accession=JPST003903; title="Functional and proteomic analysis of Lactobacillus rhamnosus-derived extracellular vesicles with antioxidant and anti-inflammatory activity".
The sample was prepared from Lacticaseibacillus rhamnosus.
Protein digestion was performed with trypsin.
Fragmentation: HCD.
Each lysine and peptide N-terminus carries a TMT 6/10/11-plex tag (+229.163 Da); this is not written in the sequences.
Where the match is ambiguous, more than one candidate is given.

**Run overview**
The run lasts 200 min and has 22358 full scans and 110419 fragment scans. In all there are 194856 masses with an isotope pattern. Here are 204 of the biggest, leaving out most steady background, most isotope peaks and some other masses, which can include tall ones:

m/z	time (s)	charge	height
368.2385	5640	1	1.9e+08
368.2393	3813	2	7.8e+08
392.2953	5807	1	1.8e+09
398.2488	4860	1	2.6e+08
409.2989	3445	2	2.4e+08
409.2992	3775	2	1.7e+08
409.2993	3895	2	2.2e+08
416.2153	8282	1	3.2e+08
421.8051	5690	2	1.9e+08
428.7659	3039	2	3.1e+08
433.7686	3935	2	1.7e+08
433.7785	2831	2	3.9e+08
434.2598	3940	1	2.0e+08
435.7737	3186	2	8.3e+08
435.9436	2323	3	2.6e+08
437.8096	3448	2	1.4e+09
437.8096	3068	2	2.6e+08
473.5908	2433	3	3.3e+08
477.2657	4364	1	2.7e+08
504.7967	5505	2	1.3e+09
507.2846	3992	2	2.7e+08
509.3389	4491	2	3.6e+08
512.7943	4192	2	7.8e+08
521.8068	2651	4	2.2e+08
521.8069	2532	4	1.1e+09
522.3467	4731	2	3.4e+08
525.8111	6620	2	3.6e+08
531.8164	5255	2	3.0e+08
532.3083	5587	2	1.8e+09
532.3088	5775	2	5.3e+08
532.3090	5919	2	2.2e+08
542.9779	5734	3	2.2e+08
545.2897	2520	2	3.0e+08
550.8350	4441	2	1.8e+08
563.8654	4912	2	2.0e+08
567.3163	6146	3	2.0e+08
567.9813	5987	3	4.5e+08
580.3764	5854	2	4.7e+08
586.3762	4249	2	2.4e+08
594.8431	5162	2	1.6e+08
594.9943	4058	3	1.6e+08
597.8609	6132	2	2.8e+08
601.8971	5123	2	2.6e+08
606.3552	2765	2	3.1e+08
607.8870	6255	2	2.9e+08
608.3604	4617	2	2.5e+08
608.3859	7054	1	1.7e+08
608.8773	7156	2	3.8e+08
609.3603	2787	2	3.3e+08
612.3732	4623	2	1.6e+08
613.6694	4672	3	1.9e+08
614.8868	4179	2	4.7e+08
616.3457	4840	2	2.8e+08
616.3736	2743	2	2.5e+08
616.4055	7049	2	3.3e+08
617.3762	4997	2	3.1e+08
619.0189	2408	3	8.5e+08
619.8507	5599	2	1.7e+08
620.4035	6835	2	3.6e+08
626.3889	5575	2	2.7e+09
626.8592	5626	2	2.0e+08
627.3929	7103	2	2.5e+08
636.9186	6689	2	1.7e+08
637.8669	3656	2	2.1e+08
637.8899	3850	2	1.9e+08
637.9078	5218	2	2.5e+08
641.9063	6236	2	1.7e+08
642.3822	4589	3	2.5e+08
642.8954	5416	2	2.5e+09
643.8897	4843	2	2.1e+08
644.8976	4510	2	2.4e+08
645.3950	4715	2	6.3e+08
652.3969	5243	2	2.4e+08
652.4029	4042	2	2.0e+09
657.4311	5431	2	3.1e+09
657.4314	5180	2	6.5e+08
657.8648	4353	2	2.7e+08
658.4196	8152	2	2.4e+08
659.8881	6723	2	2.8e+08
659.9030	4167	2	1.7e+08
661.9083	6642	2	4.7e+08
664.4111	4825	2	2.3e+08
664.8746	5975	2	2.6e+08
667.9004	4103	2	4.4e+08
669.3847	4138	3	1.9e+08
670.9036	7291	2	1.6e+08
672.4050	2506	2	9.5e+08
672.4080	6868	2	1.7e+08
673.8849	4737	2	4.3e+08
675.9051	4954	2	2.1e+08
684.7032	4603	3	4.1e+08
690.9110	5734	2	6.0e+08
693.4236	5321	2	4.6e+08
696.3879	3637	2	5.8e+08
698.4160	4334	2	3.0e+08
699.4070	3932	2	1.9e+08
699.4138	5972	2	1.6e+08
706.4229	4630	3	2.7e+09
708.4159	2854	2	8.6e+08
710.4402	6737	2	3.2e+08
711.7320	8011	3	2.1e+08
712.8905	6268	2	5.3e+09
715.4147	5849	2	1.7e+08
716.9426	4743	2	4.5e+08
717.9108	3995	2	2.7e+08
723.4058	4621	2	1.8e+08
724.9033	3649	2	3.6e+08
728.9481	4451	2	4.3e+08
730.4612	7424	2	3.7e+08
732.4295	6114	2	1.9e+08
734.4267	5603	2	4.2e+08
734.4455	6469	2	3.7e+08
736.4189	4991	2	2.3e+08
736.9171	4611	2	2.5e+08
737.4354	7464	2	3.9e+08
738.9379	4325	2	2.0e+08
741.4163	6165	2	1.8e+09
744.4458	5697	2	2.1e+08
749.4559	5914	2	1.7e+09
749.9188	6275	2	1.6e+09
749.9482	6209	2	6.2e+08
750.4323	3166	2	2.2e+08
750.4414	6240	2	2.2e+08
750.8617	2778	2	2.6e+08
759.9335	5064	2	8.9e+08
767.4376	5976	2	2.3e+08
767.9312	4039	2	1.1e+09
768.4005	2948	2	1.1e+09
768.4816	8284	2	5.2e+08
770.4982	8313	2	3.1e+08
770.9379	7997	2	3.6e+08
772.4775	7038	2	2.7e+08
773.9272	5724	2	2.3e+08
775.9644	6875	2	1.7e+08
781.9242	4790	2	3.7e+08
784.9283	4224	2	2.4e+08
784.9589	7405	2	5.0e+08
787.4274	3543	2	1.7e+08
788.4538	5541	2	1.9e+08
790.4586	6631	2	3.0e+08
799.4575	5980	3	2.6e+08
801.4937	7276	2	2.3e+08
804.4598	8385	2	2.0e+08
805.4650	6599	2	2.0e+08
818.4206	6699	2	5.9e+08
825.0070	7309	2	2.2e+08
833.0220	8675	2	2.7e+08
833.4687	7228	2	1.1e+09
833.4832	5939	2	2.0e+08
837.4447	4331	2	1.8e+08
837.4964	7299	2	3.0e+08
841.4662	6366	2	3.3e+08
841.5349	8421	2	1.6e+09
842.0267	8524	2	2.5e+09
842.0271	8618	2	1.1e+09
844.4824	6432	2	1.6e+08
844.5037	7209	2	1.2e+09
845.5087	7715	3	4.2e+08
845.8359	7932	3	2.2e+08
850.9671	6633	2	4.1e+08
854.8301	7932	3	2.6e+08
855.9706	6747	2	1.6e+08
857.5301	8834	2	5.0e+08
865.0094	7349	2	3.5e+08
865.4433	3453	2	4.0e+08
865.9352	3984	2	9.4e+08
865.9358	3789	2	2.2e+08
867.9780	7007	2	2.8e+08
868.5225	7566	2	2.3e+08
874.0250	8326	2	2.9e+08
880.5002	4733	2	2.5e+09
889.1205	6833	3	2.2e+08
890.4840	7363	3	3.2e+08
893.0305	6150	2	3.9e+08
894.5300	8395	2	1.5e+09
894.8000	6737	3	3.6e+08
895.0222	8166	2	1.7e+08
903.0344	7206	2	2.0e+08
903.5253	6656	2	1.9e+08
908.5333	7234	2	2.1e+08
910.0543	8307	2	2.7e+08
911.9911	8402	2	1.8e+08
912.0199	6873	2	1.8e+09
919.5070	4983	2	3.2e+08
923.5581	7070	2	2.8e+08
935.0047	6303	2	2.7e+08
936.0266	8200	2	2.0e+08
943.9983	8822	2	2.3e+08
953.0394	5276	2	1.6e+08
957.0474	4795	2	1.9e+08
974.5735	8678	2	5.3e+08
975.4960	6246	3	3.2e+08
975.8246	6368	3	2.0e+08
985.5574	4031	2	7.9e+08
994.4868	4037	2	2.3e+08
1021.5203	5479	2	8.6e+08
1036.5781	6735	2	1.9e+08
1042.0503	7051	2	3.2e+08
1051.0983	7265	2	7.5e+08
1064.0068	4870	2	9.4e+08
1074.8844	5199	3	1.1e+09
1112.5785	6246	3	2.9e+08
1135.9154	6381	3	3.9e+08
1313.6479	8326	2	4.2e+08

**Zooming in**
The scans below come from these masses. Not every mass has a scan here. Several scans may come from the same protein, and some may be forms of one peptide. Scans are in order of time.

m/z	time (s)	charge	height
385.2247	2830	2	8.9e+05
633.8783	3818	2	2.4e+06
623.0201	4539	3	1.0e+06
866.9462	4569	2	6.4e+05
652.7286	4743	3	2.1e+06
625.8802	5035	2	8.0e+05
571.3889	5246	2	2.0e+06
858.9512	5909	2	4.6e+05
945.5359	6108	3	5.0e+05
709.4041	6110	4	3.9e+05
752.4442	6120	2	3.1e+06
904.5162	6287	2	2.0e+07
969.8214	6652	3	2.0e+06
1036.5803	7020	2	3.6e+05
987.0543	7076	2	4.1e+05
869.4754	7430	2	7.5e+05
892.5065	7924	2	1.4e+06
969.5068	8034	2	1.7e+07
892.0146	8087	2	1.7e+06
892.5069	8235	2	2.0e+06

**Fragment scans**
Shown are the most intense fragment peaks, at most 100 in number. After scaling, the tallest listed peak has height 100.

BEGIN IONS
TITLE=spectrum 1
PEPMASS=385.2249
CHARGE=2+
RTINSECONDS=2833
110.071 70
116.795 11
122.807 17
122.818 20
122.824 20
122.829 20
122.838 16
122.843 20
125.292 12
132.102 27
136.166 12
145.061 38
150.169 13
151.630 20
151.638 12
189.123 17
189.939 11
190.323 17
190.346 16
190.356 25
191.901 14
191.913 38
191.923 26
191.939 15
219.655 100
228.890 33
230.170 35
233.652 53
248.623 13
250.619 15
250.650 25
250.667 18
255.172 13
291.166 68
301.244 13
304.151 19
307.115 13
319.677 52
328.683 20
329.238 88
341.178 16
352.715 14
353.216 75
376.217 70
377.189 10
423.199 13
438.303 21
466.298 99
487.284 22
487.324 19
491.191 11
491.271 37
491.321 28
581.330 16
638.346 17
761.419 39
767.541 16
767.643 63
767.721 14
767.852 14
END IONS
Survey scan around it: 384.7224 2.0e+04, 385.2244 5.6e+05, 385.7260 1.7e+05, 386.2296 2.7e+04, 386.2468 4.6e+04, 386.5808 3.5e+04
Shortlist: no reliable match

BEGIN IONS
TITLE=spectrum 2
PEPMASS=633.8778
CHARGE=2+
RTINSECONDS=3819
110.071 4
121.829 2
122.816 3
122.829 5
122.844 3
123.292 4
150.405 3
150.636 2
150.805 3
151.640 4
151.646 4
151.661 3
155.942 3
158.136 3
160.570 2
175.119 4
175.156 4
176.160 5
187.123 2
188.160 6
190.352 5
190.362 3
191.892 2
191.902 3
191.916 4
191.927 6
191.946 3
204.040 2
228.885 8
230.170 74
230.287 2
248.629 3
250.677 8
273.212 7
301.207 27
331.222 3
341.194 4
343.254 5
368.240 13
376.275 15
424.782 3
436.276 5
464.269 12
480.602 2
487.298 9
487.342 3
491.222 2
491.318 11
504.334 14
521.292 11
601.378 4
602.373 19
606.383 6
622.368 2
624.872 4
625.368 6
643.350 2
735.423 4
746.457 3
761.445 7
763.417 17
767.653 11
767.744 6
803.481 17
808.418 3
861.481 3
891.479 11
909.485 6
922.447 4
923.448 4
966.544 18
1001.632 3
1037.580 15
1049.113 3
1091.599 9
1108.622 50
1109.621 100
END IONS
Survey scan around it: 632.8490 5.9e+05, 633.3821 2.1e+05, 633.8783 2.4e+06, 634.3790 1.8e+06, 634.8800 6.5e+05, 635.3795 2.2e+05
Shortlist:
1. AYGLEQK - near certain, 98%
Source protein: Glycine/betaine ABC transporter (E6L36_04005, A0AB74ID07)
Matched peaks: 230.170 -> intact tag | 273.212 -> a1 | 301.207 -> b1 | 376.275 -> y1 | 436.276 -> a2 | 464.269 -> b2 | 504.334 -> y2 | 521.292 -> b3 | 624.872 -> parent-H2O 2+ | 625.368 -> parent-NH3 2+ | 735.423 -> a5 | 746.457 -> y4 | 763.417 -> b5 | 803.481 -> y5 | 891.479 -> b6 | 966.544 -> y6

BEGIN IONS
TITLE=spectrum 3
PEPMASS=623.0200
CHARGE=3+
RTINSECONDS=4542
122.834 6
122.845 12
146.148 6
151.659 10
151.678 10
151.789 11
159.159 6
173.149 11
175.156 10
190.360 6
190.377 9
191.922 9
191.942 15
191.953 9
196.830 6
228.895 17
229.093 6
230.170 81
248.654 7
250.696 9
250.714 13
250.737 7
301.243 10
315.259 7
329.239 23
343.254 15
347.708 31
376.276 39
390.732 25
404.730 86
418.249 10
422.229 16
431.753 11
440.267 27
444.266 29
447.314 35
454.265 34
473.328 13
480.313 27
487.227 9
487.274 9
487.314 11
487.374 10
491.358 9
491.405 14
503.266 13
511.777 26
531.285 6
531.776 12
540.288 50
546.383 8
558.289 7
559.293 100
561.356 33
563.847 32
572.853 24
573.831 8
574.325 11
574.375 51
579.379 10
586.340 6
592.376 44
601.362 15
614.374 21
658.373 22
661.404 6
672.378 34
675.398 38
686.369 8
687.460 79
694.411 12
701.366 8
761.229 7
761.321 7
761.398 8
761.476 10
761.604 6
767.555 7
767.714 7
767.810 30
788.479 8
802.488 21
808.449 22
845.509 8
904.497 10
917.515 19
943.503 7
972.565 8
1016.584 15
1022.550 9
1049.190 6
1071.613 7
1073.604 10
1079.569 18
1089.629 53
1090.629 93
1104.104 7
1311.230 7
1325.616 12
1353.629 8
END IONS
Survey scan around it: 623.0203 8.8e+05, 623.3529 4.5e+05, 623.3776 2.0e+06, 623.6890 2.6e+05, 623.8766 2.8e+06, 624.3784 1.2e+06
Shortlist:
1. IHVDNVDGLNNAK - near certain, 99%
Source protein: Mannitol-1-phosphate 5-dehydrogenase (mtlD, A0AAP8LW84)
Matched peaks: 230.170 -> intact tag | 315.259 -> a1 | 343.254 -> b1 | 347.708 -> b4 2+ | 376.276 -> y1 | 404.730 -> b5 2+ | 447.314 -> y2 | 454.265 -> b6 2+ | 480.313 -> b2 | 503.266 -> b7-NH3 2+ | 511.777 -> b7 2+ | 531.285 -> b8-H2O 2+ | 531.776 -> b8-NH3 2+ | 540.288 -> b8 2+ | 561.356 -> y3 | 579.379 -> b3 | 658.373 -> y4-NH3 | 675.398 -> y4 | 694.411 -> b4 | 788.479 -> y5 | 808.449 -> b5 | 845.509 -> y6 | 943.503 -> y7-NH3 | 1022.550 -> b7 | 1079.569 -> b8

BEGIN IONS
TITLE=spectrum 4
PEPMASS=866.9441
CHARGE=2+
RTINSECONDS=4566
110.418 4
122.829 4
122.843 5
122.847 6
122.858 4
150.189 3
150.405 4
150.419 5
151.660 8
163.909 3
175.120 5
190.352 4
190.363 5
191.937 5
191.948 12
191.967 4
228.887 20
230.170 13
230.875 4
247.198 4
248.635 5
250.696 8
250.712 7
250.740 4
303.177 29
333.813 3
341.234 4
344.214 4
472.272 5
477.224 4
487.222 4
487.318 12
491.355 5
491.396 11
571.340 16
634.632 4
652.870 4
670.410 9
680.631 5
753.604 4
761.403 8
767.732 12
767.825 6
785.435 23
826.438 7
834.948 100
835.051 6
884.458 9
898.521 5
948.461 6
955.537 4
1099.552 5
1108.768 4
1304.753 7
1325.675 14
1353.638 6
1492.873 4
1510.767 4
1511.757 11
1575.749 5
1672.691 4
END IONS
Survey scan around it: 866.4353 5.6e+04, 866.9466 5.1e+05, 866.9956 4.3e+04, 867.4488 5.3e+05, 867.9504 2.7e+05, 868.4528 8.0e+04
Shortlist:
1. NQVVDLGVNM(+15.99)DGAR - near certain, 99%
Source protein: Glycine/betaine ABC transporter (E6L36_04005, A0AB74ID07)
Matched peaks: 175.120 -> y1 | 230.170 -> intact tag | 303.177 -> y3 | 344.214 -> b1 | 472.272 -> b2 | 571.340 -> b3 | 670.410 -> b4 | 785.435 -> b5 | 834.948 -> parent-CH4SO 2+ | 884.458 -> y9-CH4SO | 898.521 -> b6 | 948.461 -> y9 | 955.537 -> b7 | 1325.675 -> y13-CH4SO

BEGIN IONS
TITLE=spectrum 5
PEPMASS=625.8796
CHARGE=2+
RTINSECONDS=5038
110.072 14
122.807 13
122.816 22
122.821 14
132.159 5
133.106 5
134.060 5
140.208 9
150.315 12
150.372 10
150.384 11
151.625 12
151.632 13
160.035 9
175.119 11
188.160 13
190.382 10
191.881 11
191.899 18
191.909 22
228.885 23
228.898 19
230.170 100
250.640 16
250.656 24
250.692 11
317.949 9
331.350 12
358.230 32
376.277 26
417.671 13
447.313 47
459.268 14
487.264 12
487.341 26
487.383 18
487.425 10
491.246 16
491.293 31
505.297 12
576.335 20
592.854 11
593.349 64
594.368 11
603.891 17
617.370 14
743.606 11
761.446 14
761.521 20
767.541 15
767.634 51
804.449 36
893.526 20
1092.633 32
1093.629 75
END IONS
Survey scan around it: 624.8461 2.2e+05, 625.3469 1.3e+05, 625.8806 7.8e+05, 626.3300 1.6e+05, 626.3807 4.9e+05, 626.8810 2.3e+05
Shortlist:
1. QFALDAK - toss-up, 55%
Source protein: Hydrolase (CYJ91_11910, A0AAP8LV36), if the peptide is right
Matched peaks: 230.170 -> intact tag | 358.230 -> b1 | 376.277 -> y1 | 447.313 -> y2 | 505.297 -> b2 | 576.335 -> b3 | 617.370 -> parent-NH3 2+ | 804.449 -> b5 | 893.526 -> y6

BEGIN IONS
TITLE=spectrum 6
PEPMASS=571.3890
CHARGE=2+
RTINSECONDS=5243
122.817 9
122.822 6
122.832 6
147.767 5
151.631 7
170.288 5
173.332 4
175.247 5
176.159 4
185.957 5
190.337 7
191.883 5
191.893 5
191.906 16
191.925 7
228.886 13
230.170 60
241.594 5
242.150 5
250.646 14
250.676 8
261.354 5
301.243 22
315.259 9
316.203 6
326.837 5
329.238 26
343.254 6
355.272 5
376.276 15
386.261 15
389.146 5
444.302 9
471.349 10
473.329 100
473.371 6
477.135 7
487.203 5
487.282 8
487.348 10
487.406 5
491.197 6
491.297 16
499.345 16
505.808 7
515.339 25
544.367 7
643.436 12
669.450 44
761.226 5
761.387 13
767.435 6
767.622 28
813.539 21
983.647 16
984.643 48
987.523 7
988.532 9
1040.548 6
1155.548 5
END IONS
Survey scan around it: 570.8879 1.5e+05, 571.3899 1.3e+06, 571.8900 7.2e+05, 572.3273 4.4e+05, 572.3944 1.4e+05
Shortlist:
1. VGLAVPK - toss-up, 55%
Source protein: Glycine/betaine ABC transporter (E6L36_04005, A0AB74ID07), if the peptide is right
Matched peaks: 230.170 -> intact tag | 242.150 -> int GLA | 301.243 -> a1 | 329.238 -> b1 | 376.276 -> y1 | 386.261 -> b2 | 471.349 -> a3 | 473.329 -> y2 | 499.345 -> b3 | 643.436 -> y4 | 669.450 -> b5 | 813.539 -> y6

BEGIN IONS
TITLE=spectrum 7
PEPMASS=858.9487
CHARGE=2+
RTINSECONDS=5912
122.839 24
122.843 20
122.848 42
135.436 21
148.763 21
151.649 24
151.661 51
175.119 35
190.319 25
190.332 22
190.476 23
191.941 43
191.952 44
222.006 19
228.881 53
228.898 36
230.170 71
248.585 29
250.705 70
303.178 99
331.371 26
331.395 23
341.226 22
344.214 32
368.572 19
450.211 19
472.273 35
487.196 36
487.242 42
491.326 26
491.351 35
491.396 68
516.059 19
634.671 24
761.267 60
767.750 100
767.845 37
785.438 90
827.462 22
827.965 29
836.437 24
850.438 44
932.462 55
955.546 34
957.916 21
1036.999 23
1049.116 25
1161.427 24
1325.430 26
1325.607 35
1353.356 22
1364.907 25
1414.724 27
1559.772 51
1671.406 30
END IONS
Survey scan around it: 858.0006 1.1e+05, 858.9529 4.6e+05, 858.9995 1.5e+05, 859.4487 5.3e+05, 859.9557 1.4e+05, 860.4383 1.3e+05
Relative to scan 4, the neutral mass is about 15.99 Da lighter. Recurring here: scan 4's b1, b2, b5, b7, y1 and y3. Moved by the same mass: scan 4's y9 to 932.462.
Shortlist:
1. NQVVDLGVNMDGAR - very likely, 90%
Source protein: Glycine/betaine ABC transporter (E6L36_04005, A0AB74ID07)
Matched peaks: 175.119 -> y1 | 230.170 -> intact tag | 303.178 -> y3 | 344.214 -> b1 | 472.273 -> b2 | 785.438 -> b5 | 850.438 -> parent-NH3 2+ | 932.462 -> y9 | 955.546 -> b7 | 1414.724 -> b11

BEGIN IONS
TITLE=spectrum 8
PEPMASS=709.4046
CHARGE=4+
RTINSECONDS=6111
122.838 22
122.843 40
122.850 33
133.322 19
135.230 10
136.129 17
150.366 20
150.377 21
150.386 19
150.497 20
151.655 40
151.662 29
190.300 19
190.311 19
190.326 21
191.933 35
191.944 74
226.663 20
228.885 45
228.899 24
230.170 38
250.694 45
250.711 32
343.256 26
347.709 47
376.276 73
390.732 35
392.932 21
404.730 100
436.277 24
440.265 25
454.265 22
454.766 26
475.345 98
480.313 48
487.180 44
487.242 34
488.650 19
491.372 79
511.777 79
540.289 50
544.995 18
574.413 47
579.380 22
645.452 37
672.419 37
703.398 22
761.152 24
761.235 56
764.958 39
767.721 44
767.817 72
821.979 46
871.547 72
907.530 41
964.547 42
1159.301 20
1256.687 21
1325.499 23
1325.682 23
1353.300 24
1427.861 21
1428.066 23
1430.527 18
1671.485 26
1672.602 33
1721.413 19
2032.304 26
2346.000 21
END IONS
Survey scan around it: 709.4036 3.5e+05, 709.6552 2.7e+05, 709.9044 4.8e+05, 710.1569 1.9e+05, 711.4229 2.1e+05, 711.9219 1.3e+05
Compared with scan 3, this peptide measures about 967.55 Da heavier. Recurring here: that scan's b2, b3, b4 2+, b5 2+, b6 2+, b7 2+, b8 2+ and y1.
Shortlist:
1. IHVDNVDGLNNAKDPEAVVK - near certain, 99%
Source protein: Mannitol-1-phosphate 5-dehydrogenase (mtlD, A0AAP8LW84)
Matched peaks: 230.170 -> intact tag | 343.256 -> b1 | 347.709 -> b4 2+ | 376.276 -> y1 | 404.730 -> b5 2+ | 436.277 -> y6 2+ | 454.265 -> b6 2+ | 475.345 -> y2 | 480.313 -> b2 | 511.777 -> b7 2+ | 540.289 -> b8 2+ | 574.413 -> y3 | 579.380 -> b3 | 645.452 -> y4 | 672.419 -> y8 2+ | 764.958 -> y10 2+ | 821.979 -> y11 2+ | 871.547 -> y6 | 907.530 -> b6 | 964.547 -> y14 2+

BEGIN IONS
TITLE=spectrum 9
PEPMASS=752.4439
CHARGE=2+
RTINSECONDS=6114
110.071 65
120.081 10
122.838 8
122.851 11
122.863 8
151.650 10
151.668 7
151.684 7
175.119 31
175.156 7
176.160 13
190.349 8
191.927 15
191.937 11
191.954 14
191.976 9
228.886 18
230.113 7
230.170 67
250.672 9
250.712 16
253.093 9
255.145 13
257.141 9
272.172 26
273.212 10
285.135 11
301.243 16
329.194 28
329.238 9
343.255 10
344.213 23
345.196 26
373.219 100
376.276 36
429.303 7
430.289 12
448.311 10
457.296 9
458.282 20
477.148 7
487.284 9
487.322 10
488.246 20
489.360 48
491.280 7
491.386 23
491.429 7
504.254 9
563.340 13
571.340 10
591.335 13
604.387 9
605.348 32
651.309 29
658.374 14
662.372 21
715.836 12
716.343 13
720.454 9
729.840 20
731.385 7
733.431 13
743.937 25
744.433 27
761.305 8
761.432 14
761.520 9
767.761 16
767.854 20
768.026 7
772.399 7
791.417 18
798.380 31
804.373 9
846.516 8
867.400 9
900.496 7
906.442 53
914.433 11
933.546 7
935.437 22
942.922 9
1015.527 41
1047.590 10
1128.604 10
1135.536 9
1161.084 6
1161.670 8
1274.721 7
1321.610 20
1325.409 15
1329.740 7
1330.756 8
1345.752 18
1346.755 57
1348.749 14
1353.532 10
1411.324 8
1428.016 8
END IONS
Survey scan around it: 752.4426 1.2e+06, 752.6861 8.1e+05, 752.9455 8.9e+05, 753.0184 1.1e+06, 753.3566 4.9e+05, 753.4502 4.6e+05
Shortlist:
1. NINSIEDLK - near certain, 99%
Source protein: Glycine/betaine ABC transporter (E6L36_04005, A0AB74ID07)
Matched peaks: 230.170 -> intact tag | 344.213 -> b1 | 376.276 -> y1 | 429.303 -> a2 | 457.296 -> b2 | 489.360 -> y2 | 571.340 -> b3 | 604.387 -> y3 | 658.374 -> b4 | 733.431 -> y4 | 743.937 -> parent-NH3 2+ | 744.433 -> parent-NH3 2+ M+1 | 846.516 -> y5 | 900.496 -> b6 | 933.546 -> y6 | 1015.527 -> b7 | 1047.590 -> y7 | 1128.604 -> b8

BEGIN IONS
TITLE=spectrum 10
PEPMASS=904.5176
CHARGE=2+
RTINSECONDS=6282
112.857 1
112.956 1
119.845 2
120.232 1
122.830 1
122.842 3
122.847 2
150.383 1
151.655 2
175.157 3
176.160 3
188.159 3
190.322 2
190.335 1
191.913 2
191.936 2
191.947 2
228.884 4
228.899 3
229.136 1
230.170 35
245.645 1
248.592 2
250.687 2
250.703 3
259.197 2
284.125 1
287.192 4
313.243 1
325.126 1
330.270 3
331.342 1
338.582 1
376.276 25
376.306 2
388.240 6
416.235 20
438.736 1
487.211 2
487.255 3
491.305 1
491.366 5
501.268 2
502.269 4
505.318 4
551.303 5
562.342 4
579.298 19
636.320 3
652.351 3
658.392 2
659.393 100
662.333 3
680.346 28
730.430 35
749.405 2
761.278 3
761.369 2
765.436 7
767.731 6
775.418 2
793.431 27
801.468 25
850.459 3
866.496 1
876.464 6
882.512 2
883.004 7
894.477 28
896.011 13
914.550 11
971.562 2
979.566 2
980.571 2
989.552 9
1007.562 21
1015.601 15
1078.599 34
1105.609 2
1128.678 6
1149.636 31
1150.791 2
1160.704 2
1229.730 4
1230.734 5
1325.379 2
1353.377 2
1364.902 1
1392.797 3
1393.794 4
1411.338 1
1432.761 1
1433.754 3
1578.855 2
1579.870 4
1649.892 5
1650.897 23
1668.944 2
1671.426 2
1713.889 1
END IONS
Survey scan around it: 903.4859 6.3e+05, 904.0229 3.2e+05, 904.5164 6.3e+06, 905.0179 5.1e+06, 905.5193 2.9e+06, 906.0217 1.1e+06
Shortlist:
1. GEYTITLAAPGEK - near certain, 99%
Source protein: Mannitol-1-phosphate 5-dehydrogenase (mtlD, A0AAP8LW84)
Matched peaks: 230.170 -> intact tag | 259.197 -> a1 | 284.125 -> int PGE | 287.192 -> b1 | 376.276 -> y1 | 388.240 -> a2 | 416.235 -> b2 | 505.318 -> y2 | 551.303 -> a3 | 562.342 -> y3 | 579.298 -> b3 | 652.351 -> a4 | 659.393 -> y4 | 662.333 -> b4-H2O | 680.346 -> b4 | 730.430 -> y5 | 765.436 -> a5 | 775.418 -> b5-H2O | 793.431 -> b5 | 801.468 -> y6 | 876.464 -> b6-H2O | 894.477 -> b6 | 914.550 -> y7 | 979.566 -> a7 | 980.571 -> a7 M+1 | 989.552 -> b7-H2O | 1007.562 -> b7 | 1015.601 -> y8 | 1078.599 -> b8 | 1128.678 -> y9 | 1149.636 -> b9 | 1229.730 -> y10 | 1230.734 -> y10 M+1 | 1392.797 -> y11 | 1393.794 -> y11 M+1 | 1432.761 -> b12

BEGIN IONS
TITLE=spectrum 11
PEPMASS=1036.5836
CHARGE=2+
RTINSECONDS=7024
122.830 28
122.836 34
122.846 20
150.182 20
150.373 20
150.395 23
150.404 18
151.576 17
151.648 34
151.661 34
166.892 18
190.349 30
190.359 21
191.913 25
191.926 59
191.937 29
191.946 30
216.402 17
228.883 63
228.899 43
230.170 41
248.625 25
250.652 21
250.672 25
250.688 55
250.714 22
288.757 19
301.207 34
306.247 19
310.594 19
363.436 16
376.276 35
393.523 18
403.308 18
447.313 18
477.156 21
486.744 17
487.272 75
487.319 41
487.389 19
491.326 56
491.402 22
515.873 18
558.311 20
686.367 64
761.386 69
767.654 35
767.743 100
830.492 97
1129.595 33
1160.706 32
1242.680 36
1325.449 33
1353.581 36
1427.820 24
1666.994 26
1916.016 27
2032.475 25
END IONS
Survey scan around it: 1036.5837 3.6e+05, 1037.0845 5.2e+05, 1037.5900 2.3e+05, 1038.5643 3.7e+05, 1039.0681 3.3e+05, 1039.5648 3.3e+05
Shortlist:
1. AADAQVSAWLPNTAAK - near certain, 99%
Source protein: Glycine/betaine ABC transporter (E6L36_04005, A0AB74ID07)
Matched peaks: 230.170 -> intact tag | 301.207 -> b1 | 376.276 -> y1 | 447.313 -> y2 | 487.272 -> b3 | 558.311 -> b4 | 686.367 -> b5 | 830.492 -> y6 | 1129.595 -> b9 | 1242.680 -> b10

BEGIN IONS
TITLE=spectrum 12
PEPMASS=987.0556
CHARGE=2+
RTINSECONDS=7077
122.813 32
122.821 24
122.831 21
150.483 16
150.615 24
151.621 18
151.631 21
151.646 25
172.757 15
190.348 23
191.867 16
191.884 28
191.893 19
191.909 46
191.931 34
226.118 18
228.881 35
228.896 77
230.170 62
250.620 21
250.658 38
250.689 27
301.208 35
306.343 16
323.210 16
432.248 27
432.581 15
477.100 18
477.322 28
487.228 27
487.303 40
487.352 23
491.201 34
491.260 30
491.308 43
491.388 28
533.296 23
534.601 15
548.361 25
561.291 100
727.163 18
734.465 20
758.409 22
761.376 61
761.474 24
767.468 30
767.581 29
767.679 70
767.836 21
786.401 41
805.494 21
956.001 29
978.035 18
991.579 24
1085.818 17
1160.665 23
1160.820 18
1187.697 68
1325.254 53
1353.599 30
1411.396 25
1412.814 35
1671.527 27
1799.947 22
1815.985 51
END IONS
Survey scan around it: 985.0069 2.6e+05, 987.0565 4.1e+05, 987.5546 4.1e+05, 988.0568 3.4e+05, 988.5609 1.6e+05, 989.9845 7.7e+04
Shortlist:
1. AMEPQPVWASVATK - near certain, 99%
Source protein: Glycine/betaine ABC transporter (E6L36_04005, A0AB74ID07)
Matched peaks: 230.170 -> intact tag | 301.208 -> b1 | 432.248 -> b2 | 477.322 -> y2 | 533.296 -> a3 | 548.361 -> y3 | 561.291 -> b3 | 734.465 -> y5 | 758.409 -> a5 | 786.401 -> b5 | 805.494 -> y6 | 978.035 -> parent-H2O 2+ | 991.579 -> y7 | 1187.697 -> y9 | 1412.814 -> y11

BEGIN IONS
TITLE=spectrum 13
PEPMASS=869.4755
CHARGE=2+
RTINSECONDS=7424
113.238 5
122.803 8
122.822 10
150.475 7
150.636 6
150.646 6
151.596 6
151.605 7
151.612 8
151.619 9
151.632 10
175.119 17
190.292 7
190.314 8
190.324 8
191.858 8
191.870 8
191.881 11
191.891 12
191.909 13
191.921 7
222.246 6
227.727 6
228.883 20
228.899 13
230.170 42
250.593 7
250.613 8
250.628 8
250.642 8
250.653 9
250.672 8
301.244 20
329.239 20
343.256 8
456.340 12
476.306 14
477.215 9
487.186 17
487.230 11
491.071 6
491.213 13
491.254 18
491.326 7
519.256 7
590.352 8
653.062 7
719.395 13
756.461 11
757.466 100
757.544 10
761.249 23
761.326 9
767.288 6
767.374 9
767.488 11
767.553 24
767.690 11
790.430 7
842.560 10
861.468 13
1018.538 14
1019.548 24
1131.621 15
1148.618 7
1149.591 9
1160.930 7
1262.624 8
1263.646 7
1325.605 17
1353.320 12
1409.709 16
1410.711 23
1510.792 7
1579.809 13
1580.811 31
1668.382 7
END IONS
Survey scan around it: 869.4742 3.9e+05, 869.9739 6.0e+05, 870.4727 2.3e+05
Shortlist:
1. VFNEAVELAPYTR - near certain, 99%
Source protein: Hydrolase (CYJ91_11910, A0AAP8LV36)
Matched peaks: 175.119 -> y1 | 230.170 -> intact tag | 301.244 -> a1 | 329.239 -> b1 | 476.306 -> b2 | 519.256 -> y4-NH3 | 590.352 -> b3 | 719.395 -> b4 | 790.430 -> b5 | 1018.538 -> b7 | 1019.548 -> y9 | 1131.621 -> b8 | 1262.624 -> y11 | 1409.709 -> y12 | 1410.711 -> y12 M+1

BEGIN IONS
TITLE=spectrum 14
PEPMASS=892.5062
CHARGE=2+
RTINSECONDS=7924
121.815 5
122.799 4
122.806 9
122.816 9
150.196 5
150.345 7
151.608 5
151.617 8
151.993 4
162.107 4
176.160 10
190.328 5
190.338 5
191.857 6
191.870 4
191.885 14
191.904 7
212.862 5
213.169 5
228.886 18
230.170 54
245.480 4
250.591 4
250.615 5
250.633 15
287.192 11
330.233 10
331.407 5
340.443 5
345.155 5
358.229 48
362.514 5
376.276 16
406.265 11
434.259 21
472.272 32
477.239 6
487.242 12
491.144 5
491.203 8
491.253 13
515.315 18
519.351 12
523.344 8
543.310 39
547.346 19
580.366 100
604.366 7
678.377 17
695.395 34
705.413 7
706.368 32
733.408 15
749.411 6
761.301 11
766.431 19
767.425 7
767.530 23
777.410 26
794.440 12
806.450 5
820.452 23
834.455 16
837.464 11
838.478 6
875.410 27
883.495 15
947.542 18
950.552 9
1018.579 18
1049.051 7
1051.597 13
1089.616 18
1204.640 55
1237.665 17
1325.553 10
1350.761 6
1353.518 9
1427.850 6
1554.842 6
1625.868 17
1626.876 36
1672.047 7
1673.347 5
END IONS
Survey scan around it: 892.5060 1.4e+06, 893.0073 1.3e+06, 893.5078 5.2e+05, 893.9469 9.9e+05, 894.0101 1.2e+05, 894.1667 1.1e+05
Shortlist:
1. GFIGETLAAN(+0.98)GFK - near certain, 99%
Source protein: Mannitol-1-phosphate 5-dehydrogenase (mtlD, A0AAP8LW84)
Matched peaks: 230.170 -> intact tag | 287.192 -> b1 | 376.276 -> y1 | 406.265 -> a2 | 434.259 -> b2 | 519.351 -> a3 | 523.344 -> y2 | 547.346 -> b3 | 580.366 -> y3 | 604.366 -> b4 | 695.395 -> y4 | 705.413 -> a5 | 733.408 -> b5 | 749.411 -> y12 2+ | 766.431 -> y5 | 834.455 -> b6 | 837.464 -> y6 | 883.495 -> parent-H2O 2+ | 947.542 -> b7 | 950.552 -> y7 | 1018.579 -> b8 | 1051.597 -> y8 | 1089.616 -> b9 | 1204.640 -> b10 | 1237.665 -> y10

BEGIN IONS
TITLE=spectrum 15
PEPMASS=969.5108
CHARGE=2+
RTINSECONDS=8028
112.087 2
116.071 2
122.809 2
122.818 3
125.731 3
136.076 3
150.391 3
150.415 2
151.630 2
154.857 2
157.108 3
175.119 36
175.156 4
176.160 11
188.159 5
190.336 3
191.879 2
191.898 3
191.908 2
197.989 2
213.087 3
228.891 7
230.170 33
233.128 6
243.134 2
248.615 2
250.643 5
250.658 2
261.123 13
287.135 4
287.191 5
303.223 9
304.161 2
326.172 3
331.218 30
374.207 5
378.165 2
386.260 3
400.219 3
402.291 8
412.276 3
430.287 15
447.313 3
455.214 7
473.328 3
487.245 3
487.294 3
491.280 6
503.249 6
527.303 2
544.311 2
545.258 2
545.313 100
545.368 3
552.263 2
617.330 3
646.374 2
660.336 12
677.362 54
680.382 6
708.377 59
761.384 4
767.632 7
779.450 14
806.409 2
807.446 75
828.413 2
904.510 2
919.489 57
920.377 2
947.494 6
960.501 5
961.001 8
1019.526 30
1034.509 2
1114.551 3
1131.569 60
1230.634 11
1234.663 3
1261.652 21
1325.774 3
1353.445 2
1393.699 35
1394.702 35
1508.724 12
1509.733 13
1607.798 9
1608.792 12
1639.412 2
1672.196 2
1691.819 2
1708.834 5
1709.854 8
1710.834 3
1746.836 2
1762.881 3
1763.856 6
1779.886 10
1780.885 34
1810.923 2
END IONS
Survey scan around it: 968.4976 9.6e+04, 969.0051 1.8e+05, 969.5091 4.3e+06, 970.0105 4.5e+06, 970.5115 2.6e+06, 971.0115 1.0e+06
Shortlist:
1. TVDYVPDLEPYIER - near certain, 99%
Source protein: a variant or close relative of Mannitol-1-phosphate 5-dehydrogenase (mtlD, A0AAP8LW84)
Matched peaks: 112.087 -> imm(R-NH3) | 136.076 -> imm(Y) | 157.108 -> y1-H2O | 175.119 -> y1 | 213.087 -> int PD | 230.170 -> intact tag | 233.128 -> int PY-CO | 243.134 -> int LE | 261.123 -> int PY | 287.135 -> y2-NH3 | 303.223 -> a1 | 304.161 -> y2 | 326.172 -> int PDL | 331.218 -> b1 | 374.207 -> int PYI | 378.165 -> int VDY | 400.219 -> y3-NH3 | 402.291 -> a2 | 412.276 -> b2-H2O | 430.287 -> b2 | 455.214 -> int PDLE | 503.249 -> int LEPY | 527.303 -> b3-H2O | 545.313 -> b3 | 552.263 -> int PDLEP | 660.336 -> y5-NH3 | 677.362 -> y5 | 680.382 -> a4 | 708.377 -> b4 | 779.450 -> a5 | 806.409 -> y6 | 807.446 -> b5 | 919.489 -> y7 | 960.501 -> parent-H2O 2+ | 961.001 -> parent-NH3 2+ | 1019.526 -> b7 | 1034.509 -> y8 | 1114.551 -> y9-NH3 | 1131.569 -> y9 | 1230.634 -> y10 | 1261.652 -> b9 | 1393.699 -> y11 | 1394.702 -> y11 M+1 | 1508.724 -> y12 | 1509.733 -> y12 M+1 | 1607.798 -> y13 | 1608.792 -> y13 M+1

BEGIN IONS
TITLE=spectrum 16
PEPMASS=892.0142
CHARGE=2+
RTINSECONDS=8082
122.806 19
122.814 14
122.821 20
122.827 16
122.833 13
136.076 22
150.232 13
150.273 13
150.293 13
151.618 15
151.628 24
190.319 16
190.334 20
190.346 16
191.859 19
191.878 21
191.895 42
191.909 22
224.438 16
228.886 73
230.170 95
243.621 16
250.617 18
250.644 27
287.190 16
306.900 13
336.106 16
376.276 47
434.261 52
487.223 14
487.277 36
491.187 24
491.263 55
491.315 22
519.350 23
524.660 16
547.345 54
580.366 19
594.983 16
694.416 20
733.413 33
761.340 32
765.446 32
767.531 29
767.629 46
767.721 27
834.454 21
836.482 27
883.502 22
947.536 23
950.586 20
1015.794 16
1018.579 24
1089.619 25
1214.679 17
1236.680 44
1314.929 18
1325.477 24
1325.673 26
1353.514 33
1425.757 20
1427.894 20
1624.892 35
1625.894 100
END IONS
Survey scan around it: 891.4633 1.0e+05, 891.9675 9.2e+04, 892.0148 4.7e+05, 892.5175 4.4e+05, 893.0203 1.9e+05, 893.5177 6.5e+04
Relative to scan 14, this peptide measures about 0.98 Da lighter. The peaks in common include scan 14's b3, b5, b6, b7, b8, b9, y1 and y3. Moved by the same mass: that scan's y4 to 694.416, y5 to 765.446, y6 to 836.482, y10 to 1236.680.
Shortlist:
1. GFIGETLAANGFK - near certain, 99%
Source protein: Mannitol-1-phosphate 5-dehydrogenase (mtlD, A0AAP8LW84)
Matched peaks: 230.170 -> intact tag | 287.190 -> b1 | 376.276 -> y1 | 434.261 -> b2 | 519.350 -> a3 | 547.345 -> b3 | 580.366 -> y3 | 694.416 -> y4 | 733.413 -> b5 | 765.446 -> y5 | 834.454 -> b6 | 836.482 -> y6 | 883.502 -> parent-NH3 2+ | 947.536 -> b7 | 1018.579 -> b8 | 1089.619 -> b9 | 1236.680 -> y10

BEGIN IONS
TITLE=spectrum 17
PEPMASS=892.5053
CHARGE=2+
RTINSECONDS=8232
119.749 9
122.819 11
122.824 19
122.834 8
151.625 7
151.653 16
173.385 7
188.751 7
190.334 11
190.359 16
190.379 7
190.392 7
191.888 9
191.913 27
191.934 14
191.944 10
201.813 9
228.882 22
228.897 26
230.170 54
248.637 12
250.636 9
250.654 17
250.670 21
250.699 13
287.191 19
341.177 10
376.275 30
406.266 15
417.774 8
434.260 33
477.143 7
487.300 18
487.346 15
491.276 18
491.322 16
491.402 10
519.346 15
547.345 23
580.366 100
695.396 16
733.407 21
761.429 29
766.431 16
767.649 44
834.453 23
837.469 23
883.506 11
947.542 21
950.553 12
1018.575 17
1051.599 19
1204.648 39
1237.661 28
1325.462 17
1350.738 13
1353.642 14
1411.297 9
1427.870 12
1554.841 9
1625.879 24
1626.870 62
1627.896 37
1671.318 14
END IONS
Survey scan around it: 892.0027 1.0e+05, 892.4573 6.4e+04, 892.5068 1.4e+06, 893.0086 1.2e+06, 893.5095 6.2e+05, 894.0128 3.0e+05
The same precursor as scan 14, but 5 min later. The peaks in common include that scan's y1, y3, y4, y5, y6, y7, y8 and y10.
Shortlist:
1. GFIGETLAAN(+0.98)GFK - near certain, 99%
Source protein: Mannitol-1-phosphate 5-dehydrogenase (mtlD, A0AAP8LW84)
Matched peaks: 230.170 -> intact tag | 287.191 -> b1 | 376.275 -> y1 | 406.266 -> a2 | 434.260 -> b2 | 519.346 -> a3 | 547.345 -> b3 | 580.366 -> y3 | 695.396 -> y4 | 733.407 -> b5 | 766.431 -> y5 | 834.453 -> b6 | 837.469 -> y6 | 883.506 -> parent-H2O 2+ | 947.542 -> b7 | 950.553 -> y7 | 1018.575 -> b8 | 1051.599 -> y8 | 1204.648 -> b10 | 1237.661 -> y10 | 1350.738 -> y11

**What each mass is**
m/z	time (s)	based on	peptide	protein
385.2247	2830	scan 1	unassigned	-
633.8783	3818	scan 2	AYGLEQK	Glycine/betaine ABC transporter (A0AB74ID07)
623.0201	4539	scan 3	IHVDNVDGLNNAK	mtlD
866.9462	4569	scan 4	NQVVDLGVNM(+15.99)DGAR	Glycine/betaine ABC transporter (A0AB74ID07)
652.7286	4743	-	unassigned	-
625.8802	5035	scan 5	QFALDAK (uncertain)	Hydrolase (A0AAP8LV36), if the peptide is right
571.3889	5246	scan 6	VGLAVPK (uncertain)	Glycine/betaine ABC transporter (A0AB74ID07), if the peptide is right
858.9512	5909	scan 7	NQVVDLGVNMDGAR	Glycine/betaine ABC transporter (A0AB74ID07)
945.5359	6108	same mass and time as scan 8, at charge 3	IHVDNVDGLNNAKDPEAVVK	mtlD
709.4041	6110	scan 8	IHVDNVDGLNNAKDPEAVVK	mtlD
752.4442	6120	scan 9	NINSIEDLK	Glycine/betaine ABC transporter (A0AB74ID07)
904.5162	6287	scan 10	GEYTITLAAPGEK	mtlD
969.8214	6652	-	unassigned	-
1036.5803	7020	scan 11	AADAQVSAWLPNTAAK	Glycine/betaine ABC transporter (A0AB74ID07)
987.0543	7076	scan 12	AMEPQPVWASVATK	Glycine/betaine ABC transporter (A0AB74ID07)
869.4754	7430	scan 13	VFNEAVELAPYTR	Hydrolase (A0AAP8LV36)
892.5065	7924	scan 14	GFIGETLAAN(+0.98)GFK	mtlD
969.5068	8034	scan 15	TVDYVPDLEPYIER	a variant or close relative of mtlD
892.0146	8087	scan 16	GFIGETLAANGFK	mtlD
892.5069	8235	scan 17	GFIGETLAAN(+0.98)GFK	mtlD

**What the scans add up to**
- Scans 2, 4, 7, 9, 11 and 12: 5 peptides of Glycine/betaine ABC transporter (E6L36_04005, A0AB74ID07). These scans cover residues 63-69, 232-261, 268-281 and 292-300 of its 300 residues. Scan 6 may belong here too.
- Scans 3, 8, 10, 14, 15, 16 and 17: 5 peptides of Mannitol-1-phosphate 5-dehydrogenase (mtlD, A0AAP8LW84) or of its close relatives.